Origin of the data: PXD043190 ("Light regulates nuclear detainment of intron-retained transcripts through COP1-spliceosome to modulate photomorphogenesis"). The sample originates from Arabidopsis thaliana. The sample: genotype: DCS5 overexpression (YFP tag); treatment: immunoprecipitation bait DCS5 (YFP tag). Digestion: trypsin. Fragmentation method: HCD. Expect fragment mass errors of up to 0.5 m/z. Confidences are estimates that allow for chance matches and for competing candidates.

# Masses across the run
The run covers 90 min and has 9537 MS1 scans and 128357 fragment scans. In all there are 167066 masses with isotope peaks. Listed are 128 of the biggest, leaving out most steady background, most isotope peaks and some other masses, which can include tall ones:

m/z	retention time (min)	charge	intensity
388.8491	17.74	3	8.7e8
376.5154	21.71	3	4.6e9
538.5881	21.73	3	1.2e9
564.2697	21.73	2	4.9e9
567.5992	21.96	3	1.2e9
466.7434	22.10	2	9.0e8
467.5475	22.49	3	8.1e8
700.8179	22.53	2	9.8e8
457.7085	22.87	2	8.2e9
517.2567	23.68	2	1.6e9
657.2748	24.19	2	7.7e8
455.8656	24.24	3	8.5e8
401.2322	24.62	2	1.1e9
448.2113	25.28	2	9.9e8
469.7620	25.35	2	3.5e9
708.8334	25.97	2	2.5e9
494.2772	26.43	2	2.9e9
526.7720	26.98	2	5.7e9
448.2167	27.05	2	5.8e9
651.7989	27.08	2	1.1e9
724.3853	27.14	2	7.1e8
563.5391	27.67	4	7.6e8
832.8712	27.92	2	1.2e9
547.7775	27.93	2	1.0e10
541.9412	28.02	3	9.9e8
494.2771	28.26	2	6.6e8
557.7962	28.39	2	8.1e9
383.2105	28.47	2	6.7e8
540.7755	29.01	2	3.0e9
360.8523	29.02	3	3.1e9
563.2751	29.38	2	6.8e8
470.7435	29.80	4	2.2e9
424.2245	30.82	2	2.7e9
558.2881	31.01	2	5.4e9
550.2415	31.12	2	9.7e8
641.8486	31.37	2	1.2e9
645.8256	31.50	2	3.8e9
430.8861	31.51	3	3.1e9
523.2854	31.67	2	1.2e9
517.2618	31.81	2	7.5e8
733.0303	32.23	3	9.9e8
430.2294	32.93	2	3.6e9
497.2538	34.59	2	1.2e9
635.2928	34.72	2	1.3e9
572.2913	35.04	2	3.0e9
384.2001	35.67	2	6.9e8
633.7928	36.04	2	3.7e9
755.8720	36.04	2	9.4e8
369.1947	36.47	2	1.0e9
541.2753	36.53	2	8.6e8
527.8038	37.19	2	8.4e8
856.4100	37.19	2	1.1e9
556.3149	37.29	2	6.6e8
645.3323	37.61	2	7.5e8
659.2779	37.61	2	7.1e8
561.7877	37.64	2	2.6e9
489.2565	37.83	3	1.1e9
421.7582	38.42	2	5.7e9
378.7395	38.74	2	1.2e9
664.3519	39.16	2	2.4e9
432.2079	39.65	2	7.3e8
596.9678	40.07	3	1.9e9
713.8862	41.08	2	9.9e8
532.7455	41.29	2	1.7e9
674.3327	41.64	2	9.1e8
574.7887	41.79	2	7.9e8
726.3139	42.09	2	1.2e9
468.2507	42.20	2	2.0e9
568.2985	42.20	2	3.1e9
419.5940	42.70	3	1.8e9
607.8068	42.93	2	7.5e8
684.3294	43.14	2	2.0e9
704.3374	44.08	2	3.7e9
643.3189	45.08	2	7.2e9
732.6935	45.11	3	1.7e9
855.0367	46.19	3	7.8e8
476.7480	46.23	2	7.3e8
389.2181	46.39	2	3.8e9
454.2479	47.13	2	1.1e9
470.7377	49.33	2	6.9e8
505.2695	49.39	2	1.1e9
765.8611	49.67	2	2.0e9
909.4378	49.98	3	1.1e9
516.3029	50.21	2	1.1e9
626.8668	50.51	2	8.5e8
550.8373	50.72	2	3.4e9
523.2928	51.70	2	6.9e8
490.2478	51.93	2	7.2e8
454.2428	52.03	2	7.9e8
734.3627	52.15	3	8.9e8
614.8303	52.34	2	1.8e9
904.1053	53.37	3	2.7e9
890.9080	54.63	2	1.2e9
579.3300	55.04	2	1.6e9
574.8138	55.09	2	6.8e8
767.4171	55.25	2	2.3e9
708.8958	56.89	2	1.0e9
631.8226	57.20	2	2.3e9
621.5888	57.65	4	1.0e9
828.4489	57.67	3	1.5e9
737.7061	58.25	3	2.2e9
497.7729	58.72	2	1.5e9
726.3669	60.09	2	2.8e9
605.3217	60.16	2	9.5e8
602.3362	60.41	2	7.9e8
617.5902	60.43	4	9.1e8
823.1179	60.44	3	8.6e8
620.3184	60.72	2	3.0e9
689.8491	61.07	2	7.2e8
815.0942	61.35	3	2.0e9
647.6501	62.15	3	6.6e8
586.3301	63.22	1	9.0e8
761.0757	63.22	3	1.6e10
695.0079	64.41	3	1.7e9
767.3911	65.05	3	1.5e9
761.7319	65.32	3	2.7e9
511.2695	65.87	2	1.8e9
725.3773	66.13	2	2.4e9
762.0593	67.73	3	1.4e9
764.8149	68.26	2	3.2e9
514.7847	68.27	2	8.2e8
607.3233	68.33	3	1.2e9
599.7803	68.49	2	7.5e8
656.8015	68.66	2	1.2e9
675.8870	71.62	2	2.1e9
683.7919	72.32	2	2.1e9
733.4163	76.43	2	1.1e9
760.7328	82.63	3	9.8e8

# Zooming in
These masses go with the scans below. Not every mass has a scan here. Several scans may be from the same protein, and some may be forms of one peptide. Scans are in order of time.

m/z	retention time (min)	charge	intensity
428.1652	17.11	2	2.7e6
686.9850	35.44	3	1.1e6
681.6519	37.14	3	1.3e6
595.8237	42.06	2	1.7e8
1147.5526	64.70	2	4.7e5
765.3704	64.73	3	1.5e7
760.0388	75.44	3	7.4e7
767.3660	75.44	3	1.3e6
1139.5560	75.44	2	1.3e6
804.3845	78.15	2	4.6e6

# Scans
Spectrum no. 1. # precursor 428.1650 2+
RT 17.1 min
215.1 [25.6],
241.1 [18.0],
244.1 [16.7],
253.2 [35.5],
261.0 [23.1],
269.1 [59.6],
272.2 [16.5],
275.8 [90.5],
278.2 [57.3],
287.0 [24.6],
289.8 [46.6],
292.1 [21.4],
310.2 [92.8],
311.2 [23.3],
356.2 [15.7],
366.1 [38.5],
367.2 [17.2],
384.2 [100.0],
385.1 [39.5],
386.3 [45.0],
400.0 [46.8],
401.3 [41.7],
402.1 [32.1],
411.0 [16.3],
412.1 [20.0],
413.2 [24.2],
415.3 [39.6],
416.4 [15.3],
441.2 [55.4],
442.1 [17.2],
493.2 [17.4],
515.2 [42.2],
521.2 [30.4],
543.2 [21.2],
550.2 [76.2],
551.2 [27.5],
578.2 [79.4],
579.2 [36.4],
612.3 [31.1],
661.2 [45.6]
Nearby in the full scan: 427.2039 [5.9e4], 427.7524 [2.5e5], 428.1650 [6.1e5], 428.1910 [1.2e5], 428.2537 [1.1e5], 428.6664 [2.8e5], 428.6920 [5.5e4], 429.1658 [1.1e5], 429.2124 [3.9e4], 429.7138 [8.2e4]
Peak assignments:
ion	m/z
y2	278.2
y3	415.3
y5	661.2
b3	310.2
b4	441.2
b5	578.2
b3-H2O	292.1
a4	413.2
y3+i	416.4
b4+i	442.1
b5+i	579.2
Best candidate: GHDMHMQ (highly likely, 95%)
From: Pre-mRNA-splicing factor SLU7-B (SMP2, O23174)

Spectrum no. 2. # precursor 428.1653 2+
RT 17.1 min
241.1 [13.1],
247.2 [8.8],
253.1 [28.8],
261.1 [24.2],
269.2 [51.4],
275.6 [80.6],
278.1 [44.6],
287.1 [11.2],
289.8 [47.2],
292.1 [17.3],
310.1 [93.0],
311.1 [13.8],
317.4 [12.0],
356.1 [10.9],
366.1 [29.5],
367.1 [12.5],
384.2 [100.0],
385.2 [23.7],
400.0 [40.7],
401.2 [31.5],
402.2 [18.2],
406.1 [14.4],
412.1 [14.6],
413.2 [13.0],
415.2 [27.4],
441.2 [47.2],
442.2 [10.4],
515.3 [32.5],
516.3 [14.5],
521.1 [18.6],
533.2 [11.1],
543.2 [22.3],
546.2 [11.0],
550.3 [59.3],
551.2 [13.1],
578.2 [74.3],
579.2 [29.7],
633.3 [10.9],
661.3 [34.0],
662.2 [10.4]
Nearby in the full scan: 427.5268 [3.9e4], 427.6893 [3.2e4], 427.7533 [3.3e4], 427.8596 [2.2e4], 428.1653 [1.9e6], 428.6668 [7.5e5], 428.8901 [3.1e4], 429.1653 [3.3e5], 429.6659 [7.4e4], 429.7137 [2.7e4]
The same precursor as scan 1 and at about the same time. The peaks in common include scan 1's b3, b4, b5, y2, y3 and y5.
Peak assignments:
ion	m/z
y2	278.1
y3	415.2
y4	546.2
y5	661.3
y6(2+)	400.0
b3	310.1
b4	441.2
b5	578.2
b5(2+)	289.8
y2-NH3	261.1
b3-H2O	292.1
b4+i	442.2
b5+i	579.2
y5+i	662.2
Best candidate: GHDMHMQ (almost certain, 98%)
From: Pre-mRNA-splicing factor SLU7-B (SMP2, O23174)

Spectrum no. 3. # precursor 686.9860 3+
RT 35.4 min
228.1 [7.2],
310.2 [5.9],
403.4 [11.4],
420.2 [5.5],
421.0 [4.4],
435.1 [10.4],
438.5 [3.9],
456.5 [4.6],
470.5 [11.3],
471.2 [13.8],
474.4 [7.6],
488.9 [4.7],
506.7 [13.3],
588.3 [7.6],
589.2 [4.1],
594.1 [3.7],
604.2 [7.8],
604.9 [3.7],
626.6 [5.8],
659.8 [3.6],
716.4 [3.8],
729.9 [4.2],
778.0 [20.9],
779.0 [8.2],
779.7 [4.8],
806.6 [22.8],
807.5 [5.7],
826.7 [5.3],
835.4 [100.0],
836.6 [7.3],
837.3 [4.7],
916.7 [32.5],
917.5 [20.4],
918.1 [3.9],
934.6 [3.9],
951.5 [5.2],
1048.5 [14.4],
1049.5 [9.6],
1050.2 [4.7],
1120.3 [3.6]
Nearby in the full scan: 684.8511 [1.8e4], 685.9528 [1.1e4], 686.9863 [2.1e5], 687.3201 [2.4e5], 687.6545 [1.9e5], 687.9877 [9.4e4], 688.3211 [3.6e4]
Peak assignments:
ion	m/z
y8	951.5
y9	1048.5
y12(2+)	659.8
b5	594.1
b7(2+)	435.1
b8(2+)	471.2
b9(2+)	506.7
y8-NH3	934.6
y9+i	1049.5
Best candidate: GHDM(ox)HM(ox)QAAPSQAELLYK (highly likely, 90%)
From: Pre-mRNA-splicing factor SLU7-B (SMP2, O23174)

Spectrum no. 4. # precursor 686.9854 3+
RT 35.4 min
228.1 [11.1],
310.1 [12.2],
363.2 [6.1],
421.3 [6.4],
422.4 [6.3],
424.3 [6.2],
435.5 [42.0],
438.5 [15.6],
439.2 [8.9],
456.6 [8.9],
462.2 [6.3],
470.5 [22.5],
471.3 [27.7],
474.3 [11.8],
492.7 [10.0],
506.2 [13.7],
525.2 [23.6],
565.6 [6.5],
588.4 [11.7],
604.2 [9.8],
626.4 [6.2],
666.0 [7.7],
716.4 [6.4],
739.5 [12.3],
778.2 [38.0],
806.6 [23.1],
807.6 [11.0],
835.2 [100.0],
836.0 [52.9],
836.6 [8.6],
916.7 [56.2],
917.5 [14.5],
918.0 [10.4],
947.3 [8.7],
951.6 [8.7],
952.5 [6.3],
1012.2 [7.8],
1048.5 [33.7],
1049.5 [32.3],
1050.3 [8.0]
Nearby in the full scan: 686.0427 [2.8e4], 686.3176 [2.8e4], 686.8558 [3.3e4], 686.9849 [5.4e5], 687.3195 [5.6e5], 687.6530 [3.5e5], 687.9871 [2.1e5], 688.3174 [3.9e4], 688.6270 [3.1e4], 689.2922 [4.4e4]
Same precursor as scan 3 and at about the same time. Shared peaks include scan 3's b7(2+), b9(2+), y8 and y9.
Peak assignments:
ion	m/z
y8	951.6
y9	1048.5
y9(2+)	525.2
b7(2+)	435.5
b8(2+)	470.5
b9(2+)	506.2
b4-H2O	439.2
y2 or b3	310.1
y8+i	952.5
Best candidate: GHDM(ox)HM(ox)QAAPSQAELLYK (highly likely, 90%)
From: Pre-mRNA-splicing factor SLU7-B (SMP2, O23174)

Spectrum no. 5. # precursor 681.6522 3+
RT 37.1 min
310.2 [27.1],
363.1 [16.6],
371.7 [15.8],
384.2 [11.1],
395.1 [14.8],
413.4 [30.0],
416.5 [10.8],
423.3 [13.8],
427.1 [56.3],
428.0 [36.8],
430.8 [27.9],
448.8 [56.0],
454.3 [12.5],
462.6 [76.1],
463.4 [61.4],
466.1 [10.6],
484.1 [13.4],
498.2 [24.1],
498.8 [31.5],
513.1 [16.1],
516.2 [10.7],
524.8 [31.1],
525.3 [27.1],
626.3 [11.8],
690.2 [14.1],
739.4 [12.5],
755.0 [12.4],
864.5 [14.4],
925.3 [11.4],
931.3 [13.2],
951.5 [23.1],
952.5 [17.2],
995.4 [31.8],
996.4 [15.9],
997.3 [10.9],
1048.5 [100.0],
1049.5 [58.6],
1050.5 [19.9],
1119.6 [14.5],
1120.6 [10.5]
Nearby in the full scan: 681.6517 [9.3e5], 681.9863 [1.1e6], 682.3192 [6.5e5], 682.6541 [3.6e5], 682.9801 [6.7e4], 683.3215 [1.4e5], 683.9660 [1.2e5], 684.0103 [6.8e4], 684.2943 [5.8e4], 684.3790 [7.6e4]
Against scan 4, this peptide measures about 16.00 Da lighter. The peaks in common include that scan's y8, y9 and y9(2+). Shifted by that mass, divided by the ion's charge: that scan's b7(2+) to 427.1, b8(2+) to 462.6, b9(2+) to 498.2.
Peak assignments:
ion	m/z
y3	423.3
y7	864.5
y8	951.5
y9	1048.5
y9(2+)	524.8
y10	1119.6
y16(2+)	925.3
b6(2+)	363.1
b7(2+)	427.1
b8(2+)	462.6
b9	995.4
b9(2+)	498.2
b13(2+)	690.2
y2 or b3	310.2
y8+i	952.5
b9+i	996.4
y9+i	1049.5
y10+i	1120.6
Best candidate: GHDMHM(ox)QAAPSQAELLYK (about even, 50%); GHDM(ox)HMQAAPSQAELLYK (about even, 50%)
The site of the modification is ambiguous.
From: Pre-mRNA-splicing factor SLU7-B (SMP2, O23174)

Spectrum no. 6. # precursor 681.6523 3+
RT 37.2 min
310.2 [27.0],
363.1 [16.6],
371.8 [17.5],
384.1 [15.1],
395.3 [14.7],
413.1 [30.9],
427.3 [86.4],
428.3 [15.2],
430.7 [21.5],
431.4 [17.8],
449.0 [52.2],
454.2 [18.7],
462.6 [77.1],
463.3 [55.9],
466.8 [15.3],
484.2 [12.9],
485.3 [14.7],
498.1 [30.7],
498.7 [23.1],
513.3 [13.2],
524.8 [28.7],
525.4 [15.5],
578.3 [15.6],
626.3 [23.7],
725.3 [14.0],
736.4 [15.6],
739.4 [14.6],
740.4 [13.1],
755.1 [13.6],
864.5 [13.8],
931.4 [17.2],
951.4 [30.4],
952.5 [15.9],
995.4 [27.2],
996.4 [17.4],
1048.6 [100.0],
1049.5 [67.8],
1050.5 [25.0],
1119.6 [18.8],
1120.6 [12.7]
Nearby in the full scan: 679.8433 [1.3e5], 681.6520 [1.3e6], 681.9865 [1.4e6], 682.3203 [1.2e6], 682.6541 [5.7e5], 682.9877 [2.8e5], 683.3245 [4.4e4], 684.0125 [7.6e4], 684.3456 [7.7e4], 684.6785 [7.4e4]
Peak assignments:
ion	m/z
y2	310.2
y6	736.4
y7	864.5
y8	951.4
y9	1048.6
y9(2+)	524.8
y10	1119.6
b6	725.3
b6(2+)	363.1
b7(2+)	427.3
b8(2+)	462.6
b9	995.4
b9(2+)	498.1
a4	413.1
y8+i	952.5
b9+i	996.4
y9+i	1049.5
y10+i	1120.6
Best candidate: GHDMHM(ox)QAAPSQAELLYK (about even, 50%); GHDM(ox)HMQAAPSQAELLYK (about even, 50%)
The site of the modification is ambiguous.
From: Pre-mRNA-splicing factor SLU7-B (SMP2, O23174)

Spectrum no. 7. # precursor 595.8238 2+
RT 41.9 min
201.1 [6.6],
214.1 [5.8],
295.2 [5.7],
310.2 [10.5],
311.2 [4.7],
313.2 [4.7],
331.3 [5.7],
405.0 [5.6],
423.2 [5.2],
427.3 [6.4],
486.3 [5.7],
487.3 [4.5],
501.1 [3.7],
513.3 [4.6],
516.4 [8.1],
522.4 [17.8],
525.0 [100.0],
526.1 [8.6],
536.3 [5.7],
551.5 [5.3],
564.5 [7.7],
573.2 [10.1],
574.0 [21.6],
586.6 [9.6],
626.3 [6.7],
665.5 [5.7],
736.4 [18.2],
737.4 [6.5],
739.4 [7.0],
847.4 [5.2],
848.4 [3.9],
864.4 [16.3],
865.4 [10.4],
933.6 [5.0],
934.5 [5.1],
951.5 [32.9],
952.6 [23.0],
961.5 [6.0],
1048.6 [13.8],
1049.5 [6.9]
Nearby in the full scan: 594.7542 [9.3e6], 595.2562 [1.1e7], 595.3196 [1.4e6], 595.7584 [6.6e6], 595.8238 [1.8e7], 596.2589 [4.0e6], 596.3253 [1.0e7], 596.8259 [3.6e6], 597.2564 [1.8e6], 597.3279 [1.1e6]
Compared with scan 4, the neutral mass is about 868.30 Da lighter. Shared peaks include scan 4's y8, y9 and y9(2+).
Peak assignments:
ion	m/z
y2	310.2
y3	423.2
y4	536.3
y5	665.5
y6	736.4
y8	951.5
y9	1048.6
y9(2+)	525.0
y7-NH3	847.4
y8-H2O	933.6
y8-NH3	934.5
a5	427.3
y7 or b9-NH3	864.4
parent-H2O(2+)	586.6
y6+i	737.4
y8+i	952.6
y9+i	1049.5
Best candidate: AAPSQAELLYK (almost certain, 99%)
From: Pre-mRNA-splicing factor SLU7-B (SMP2, O23174) (or a close relative)

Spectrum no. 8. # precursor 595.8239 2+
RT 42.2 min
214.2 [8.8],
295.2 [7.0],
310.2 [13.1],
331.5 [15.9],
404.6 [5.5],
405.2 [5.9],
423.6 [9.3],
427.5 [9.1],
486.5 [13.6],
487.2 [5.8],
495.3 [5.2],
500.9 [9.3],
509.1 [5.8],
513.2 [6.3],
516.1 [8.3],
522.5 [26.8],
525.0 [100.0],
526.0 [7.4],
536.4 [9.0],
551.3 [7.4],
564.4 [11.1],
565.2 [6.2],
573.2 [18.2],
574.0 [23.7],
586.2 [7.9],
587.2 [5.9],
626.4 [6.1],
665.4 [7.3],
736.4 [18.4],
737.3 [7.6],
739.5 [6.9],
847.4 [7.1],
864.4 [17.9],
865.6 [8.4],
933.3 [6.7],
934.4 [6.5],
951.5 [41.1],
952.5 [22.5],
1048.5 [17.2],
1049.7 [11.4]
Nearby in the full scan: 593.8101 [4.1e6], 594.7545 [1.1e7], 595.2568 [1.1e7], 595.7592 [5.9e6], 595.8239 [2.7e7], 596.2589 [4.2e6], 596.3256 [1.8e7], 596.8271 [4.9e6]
Same precursor as scan 7 and at about the same time. Recurring here: that scan's y2, y4, y5, y6, y8, y9 and y9(2+).
Peak assignments:
ion	m/z
y2	310.2
y4	536.4
y5	665.4
y6	736.4
y7	864.4
y8	951.5
y9	1048.5
y9(2+)	525.0
y3-H2O	405.2
y7-NH3	847.4
y10-H2O(2+)	551.3
y6+i	737.3
y7+i	865.6
y8+i	952.5
y9+i	1049.7
Best candidate: AAPSQAELLYK (almost certain, 99%)
From: Pre-mRNA-splicing factor SLU7-B (SMP2, O23174) (or a close relative)

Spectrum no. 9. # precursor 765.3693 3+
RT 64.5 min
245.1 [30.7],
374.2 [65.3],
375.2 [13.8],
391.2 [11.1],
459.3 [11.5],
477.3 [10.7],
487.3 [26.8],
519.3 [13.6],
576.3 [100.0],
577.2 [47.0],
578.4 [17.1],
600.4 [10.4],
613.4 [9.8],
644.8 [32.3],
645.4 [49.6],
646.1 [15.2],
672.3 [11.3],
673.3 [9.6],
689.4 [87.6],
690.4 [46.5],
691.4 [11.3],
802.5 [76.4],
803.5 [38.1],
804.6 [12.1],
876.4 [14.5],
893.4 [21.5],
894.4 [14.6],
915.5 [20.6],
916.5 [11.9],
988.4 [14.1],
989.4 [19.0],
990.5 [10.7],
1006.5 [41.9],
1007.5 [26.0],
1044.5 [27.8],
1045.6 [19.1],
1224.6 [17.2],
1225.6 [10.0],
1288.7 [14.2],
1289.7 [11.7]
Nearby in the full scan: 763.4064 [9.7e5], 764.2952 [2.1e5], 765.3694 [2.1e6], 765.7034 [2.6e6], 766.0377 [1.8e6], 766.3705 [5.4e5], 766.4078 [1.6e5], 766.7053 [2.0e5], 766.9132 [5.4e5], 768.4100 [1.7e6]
Peak assignments:
ion	m/z
y3	391.2
y4	519.3
y5	576.3
y6	689.4
y7	802.5
y8	915.5
y9	1044.5
y11	1288.7
y11(2+)	644.8
b5	477.3
b9	893.4
b10	1006.5
y3-NH3	374.2
y6-NH3	672.3
b5-H2O	459.3
b9-NH3	876.4
b10-H2O	988.4
b10-NH3	989.4
y3-NH3+i	375.2
y5+i	577.2
b9+i	894.4
y8+i	916.5
b10-NH3+i	990.5
b10+i	1007.5
y9+i	1045.6
y11+i	1289.7
Best candidate: YGNAATEGEIPM(ox)ELLLGQSER (almost certain, 99%)
From: Pre-mRNA-splicing factor SLU7-B (SMP2, O23174)

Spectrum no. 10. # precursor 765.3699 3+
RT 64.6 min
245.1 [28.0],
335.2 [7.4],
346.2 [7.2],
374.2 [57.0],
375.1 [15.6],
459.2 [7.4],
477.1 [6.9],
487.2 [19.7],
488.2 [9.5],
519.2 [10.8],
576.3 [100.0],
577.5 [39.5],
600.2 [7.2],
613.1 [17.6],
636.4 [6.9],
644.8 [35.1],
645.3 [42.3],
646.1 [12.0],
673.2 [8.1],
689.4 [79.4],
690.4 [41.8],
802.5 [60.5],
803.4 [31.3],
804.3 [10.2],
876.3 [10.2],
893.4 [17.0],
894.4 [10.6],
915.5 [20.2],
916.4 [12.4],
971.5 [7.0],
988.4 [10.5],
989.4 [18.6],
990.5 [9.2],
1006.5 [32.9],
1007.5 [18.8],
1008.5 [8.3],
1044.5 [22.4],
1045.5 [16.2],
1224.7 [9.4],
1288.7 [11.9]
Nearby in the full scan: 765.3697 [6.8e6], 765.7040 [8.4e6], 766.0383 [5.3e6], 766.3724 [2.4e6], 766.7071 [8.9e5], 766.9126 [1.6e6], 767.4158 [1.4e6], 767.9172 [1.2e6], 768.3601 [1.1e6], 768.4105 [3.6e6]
Same precursor as scan 9 and at about the same time. Recurring here: scan 9's b10, y4, y5, y6, y7, y8, y9 and y11.
Peak assignments:
ion	m/z
y4	519.2
y5	576.3
y6	689.4
y7	802.5
y8	915.5
y9	1044.5
y11	1288.7
y11(2+)	645.3
b3	335.2
b5	477.1
b9	893.4
b10	1006.5
y3-NH3	374.2
y18-H2O(2+)	971.5
b5-H2O	459.2
b9-NH3	876.3
b10-H2O	988.4
b10-NH3	989.4
y3-NH3+i	375.1
b9+i	894.4
y8+i	916.4
b10-NH3+i	990.5
b10+i	1007.5
y9+i	1045.5
Best candidate: YGNAATEGEIPM(ox)ELLLGQSER (almost certain, 99%)
From: Pre-mRNA-splicing factor SLU7-B (SMP2, O23174)

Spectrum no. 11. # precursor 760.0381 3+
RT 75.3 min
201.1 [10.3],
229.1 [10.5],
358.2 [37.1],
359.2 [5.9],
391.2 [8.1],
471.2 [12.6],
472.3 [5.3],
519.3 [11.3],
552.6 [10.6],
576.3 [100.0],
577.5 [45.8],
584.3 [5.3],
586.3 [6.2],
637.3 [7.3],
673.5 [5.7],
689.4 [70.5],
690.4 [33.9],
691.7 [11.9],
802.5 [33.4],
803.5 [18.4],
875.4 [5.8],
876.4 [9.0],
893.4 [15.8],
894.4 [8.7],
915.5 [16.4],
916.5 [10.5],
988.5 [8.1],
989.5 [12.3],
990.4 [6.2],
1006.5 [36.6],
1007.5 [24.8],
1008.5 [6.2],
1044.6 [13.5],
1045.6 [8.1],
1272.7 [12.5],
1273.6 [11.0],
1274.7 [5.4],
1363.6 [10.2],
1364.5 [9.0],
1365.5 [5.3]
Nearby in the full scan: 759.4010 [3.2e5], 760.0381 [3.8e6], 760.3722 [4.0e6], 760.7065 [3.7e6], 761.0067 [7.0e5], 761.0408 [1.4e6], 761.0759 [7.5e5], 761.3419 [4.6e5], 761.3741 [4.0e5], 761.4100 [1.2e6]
Compared with scan 9, this peptide measures about 15.99 Da lighter. Recurring here: scan 9's b10, y3, y4, y5, y6, y7, y8 and y9. Shifted by that mass, divided by the ion's charge: that scan's y11 to 1272.7, y11(2+) to 637.3.
Peak assignments:
ion	m/z
y3	391.2
y4	519.3
y5	576.3
y6	689.4
y7	802.5
y8	915.5
y9	1044.6
y11	1272.7
y11(2+)	637.3
b9	893.4
b10	1006.5
b11(2+)	552.6
b13	1363.6
b9-H2O	875.4
b9-NH3	876.4
b10-NH3	989.5
b13-H2O(2+)	673.5
y5+i	577.5
y6+i	690.4
y7+i	803.5
b9+i	894.4
y8+i	916.5
b10-NH3+i	990.4
b10+i	1007.5
y9+i	1045.6
y11+i	1273.6
b13+i	1364.5
Best candidate: YGNAATEGEIPMELLLGQSER (highly likely, 90%)
From: Pre-mRNA-splicing factor SLU7-B (SMP2, O23174)

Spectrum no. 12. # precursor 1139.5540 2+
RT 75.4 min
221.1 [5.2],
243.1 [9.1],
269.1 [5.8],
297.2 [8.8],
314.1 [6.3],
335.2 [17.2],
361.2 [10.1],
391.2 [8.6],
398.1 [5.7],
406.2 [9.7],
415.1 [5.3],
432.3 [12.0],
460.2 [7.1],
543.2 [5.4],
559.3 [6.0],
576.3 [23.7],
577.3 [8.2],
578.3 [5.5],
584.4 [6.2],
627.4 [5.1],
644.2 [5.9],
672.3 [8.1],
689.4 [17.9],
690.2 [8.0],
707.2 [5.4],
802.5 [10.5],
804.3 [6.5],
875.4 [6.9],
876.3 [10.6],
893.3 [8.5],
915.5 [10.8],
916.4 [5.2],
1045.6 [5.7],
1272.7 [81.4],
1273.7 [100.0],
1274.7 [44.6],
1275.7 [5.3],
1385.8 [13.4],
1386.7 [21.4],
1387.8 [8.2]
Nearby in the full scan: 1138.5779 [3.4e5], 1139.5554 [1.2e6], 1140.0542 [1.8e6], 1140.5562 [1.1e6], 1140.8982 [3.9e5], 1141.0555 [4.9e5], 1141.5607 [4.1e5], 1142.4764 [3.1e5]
Same neutral mass as scan 11, at another charge and at about the same time. The peaks in common include scan 11's b9, y3, y5, y6, y7, y8 and y11.
Peak assignments:
ion	m/z
y3	391.2
y5	576.3
y6	689.4
y7	802.5
y8	915.5
y11	1272.7
y12	1385.8
b2	221.1
b3	335.2
b4	406.2
b6	578.3
b7	707.2
b9	893.3
y5-NH3	559.3
y6-NH3	672.3
b5-NH3	460.2
b9-H2O	875.4
b9-NH3	876.3
y5+i	577.3
y8+i	916.4
Best candidate: YGNAATEGEIPMELLLGQSER (almost certain, 99%)
From: Pre-mRNA-splicing factor SLU7-B (SMP2, O23174)

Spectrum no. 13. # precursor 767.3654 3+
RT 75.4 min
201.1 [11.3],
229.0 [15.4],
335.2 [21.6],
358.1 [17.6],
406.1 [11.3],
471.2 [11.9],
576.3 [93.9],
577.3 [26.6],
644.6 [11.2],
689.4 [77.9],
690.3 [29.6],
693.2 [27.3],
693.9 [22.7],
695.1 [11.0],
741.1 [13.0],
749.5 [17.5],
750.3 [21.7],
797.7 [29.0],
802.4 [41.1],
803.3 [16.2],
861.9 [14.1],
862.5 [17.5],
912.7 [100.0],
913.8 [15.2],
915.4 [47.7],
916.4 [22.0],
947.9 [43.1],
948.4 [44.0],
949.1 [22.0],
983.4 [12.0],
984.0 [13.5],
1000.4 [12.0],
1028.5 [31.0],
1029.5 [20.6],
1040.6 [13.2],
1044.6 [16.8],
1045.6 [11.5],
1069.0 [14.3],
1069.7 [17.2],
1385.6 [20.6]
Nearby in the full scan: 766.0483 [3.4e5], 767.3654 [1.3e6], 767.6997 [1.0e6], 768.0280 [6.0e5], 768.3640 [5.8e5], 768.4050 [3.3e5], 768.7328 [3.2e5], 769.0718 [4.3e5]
Compared with scan 12, the neutral mass is about 21.98 Da heavier. Recurring here: that scan's b3, b4, y5, y6 and y7.
Peak assignments:
ion	m/z
y5	576.3
y6	689.4
y7	802.4
y9	1044.6
y15(2+)	861.9
y16(2+)	912.7
y17(2+)	948.4
y18(2+)	984.0
y19(2+)	1040.6
y20(2+)	1069.0
b3	335.2
b4	406.1
b10	1028.5
b14(2+)	750.3
b14-H2O(2+)	741.1
b13(2+) or y12(2+)	693.2
y14(2+) or b15-H2O(2+)	797.7
y8 or b9	915.4
y12 or b13	1385.6
y5+i	577.3
y6+i	690.3
y7+i	803.3
b10+i	1029.5
y9+i	1045.6
Best candidate: YGNAATEGEIPMELLLGQSER, carrying a sodium ion in place of a proton (+21.982 Da) at an undetermined site (highly likely, 90%)
From: Pre-mRNA-splicing factor SLU7-B (SMP2, O23174)

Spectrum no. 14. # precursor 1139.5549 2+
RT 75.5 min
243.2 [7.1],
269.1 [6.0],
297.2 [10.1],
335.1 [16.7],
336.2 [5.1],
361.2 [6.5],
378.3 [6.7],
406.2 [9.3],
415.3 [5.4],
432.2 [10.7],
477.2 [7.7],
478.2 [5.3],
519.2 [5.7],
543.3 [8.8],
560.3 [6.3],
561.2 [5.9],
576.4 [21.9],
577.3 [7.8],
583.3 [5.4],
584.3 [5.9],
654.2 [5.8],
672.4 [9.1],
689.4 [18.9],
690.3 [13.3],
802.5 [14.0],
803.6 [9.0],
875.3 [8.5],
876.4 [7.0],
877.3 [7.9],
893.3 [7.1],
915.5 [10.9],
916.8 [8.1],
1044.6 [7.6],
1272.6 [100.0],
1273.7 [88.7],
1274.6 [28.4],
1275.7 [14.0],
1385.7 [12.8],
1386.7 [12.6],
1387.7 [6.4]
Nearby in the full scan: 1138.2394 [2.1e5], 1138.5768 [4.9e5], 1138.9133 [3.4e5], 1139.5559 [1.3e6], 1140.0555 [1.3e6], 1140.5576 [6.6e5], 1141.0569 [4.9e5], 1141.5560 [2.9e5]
The same precursor as scan 12 and at about the same time. The peaks in common include that scan's b4, b9, y5, y6, y7, y8, y11 and y12.
Peak assignments:
ion	m/z
y4	519.2
y5	576.4
y6	689.4
y7	802.5
y8	915.5
y9	1044.6
y11	1272.6
y12	1385.7
b3	335.1
b4	406.2
b5	477.2
b9	893.3
y6-NH3	672.4
b6-H2O	560.3
b9-H2O	875.3
a4	378.3
y5+i	577.3
y7+i	803.6
y11+i	1273.7
y12+i	1386.7
Best candidate: YGNAATEGEIPMELLLGQSER (almost certain, 99%)
From: Pre-mRNA-splicing factor SLU7-B (SMP2, O23174)

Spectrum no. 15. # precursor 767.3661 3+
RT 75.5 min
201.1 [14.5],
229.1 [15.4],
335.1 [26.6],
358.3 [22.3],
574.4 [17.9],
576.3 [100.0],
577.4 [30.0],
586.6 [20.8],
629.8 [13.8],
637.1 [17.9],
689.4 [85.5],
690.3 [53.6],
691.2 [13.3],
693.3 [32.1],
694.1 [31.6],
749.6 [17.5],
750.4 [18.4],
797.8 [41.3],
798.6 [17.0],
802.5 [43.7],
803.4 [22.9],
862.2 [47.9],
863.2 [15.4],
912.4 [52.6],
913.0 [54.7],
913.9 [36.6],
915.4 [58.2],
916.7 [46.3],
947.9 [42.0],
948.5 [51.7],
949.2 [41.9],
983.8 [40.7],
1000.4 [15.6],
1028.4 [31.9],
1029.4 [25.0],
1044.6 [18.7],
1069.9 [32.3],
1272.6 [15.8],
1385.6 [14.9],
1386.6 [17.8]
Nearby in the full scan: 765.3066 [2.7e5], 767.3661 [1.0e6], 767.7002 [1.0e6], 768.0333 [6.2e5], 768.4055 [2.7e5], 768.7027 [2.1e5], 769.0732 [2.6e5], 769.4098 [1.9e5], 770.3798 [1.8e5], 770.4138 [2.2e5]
The same precursor as scan 13 and at about the same time. Recurring here: scan 13's b10, y5, y6, y7, y9, y15(2+), y16(2+) and y18(2+).
Peak assignments:
ion	m/z
y5	576.3
y6	689.4
y7	802.5
y9	1044.6
y11	1272.6
y11(2+)	637.1
y14(2+)	797.8
y15(2+)	862.2
y16(2+)	912.4
y17(2+)	947.9
y18(2+)	983.8
b3	335.1
b10	1028.4
b13	1385.6
a10	1000.4
b13(2+) or y12(2+)	693.3
b9 or y8	915.4
y5+i	577.4
y7+i	803.4
b10+i	1029.4
Best candidate: YGNAATEGEIPMELLLGQSER + a sodium ion in place of a proton (+21.982 Da) (site open) (highly likely, 90%)
From: Pre-mRNA-splicing factor SLU7-B (SMP2, O23174)

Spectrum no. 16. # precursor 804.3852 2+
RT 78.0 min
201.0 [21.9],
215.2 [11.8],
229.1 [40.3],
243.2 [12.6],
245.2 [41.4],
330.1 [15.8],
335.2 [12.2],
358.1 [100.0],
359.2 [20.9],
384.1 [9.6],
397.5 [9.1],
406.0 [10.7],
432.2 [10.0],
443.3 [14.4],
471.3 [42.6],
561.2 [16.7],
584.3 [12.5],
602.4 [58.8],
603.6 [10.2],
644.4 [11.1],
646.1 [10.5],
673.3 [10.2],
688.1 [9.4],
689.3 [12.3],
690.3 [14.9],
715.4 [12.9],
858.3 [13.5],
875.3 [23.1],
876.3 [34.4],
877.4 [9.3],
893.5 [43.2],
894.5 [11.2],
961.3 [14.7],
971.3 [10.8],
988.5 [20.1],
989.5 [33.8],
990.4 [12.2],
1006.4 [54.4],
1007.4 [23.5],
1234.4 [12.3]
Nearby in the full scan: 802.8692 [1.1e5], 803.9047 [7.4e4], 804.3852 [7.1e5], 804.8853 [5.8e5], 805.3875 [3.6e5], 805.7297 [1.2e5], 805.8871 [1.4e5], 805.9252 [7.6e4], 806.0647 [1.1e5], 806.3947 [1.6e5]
Against scan 11, this peptide measures about 670.34 Da lighter. The peaks in common include that scan's b9 and b10. Moved by the same mass: that scan's y8 to 245.2 (y2 here), y11 to 602.4 (y5 here).
Peak assignments:
ion	m/z
y2	245.2
y5	602.4
y6	715.4
b3	335.2
b4	406.0
b9	893.5
b10	1006.4
b12	1234.4
y5-H2O	584.3
b6-NH3	561.2
b7-H2O	689.3
b7-NH3	690.3
b9-H2O	875.3
b9-NH3	876.3
b10-H2O	988.5
b10-NH3	989.5
y5+i	603.6
b9-NH3+i	877.4
b9+i	894.5
b10-NH3+i	990.4
b10+i	1007.4
Best candidate: YGNAATEGEIPMELL (highly likely, 90%)
From: Pre-mRNA-splicing factor SLU7-B (SMP2, O23174)

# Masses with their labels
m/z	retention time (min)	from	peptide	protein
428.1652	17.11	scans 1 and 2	GHDMHMQ	SMP2
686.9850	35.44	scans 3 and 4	GHDM(ox)HM(ox)QAAPSQAELLYK	SMP2
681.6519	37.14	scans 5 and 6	GHDMHM(ox)QAAPSQAELLYK (site uncertain)	SMP2
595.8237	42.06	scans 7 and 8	AAPSQAELLYK	SMP2 (or a close relative)
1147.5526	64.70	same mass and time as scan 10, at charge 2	YGNAATEGEIPM(ox)ELLLGQSER	SMP2
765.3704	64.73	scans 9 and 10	YGNAATEGEIPM(ox)ELLLGQSER	SMP2
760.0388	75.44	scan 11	YGNAATEGEIPMELLLGQSER	SMP2
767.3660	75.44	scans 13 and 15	YGNAATEGEIPMELLLGQSER and a sodium ion in place of a proton (+21.982 Da), position not fixed by the fragments	SMP2
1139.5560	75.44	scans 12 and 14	YGNAATEGEIPMELLLGQSER	SMP2
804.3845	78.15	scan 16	YGNAATEGEIPMELL	SMP2

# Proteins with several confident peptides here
- Scans 1, 2, 3, 4, 5, 6, 7, 8, 9, 10, 11, 12, 13, 14, 15 and 16: 5 peptides of Pre-mRNA-splicing factor SLU7-B (SMP2, O23174). These scans cover residues 309-326 and 347-367 of its 536 residues. 1 of the peptides could also come from a close relative.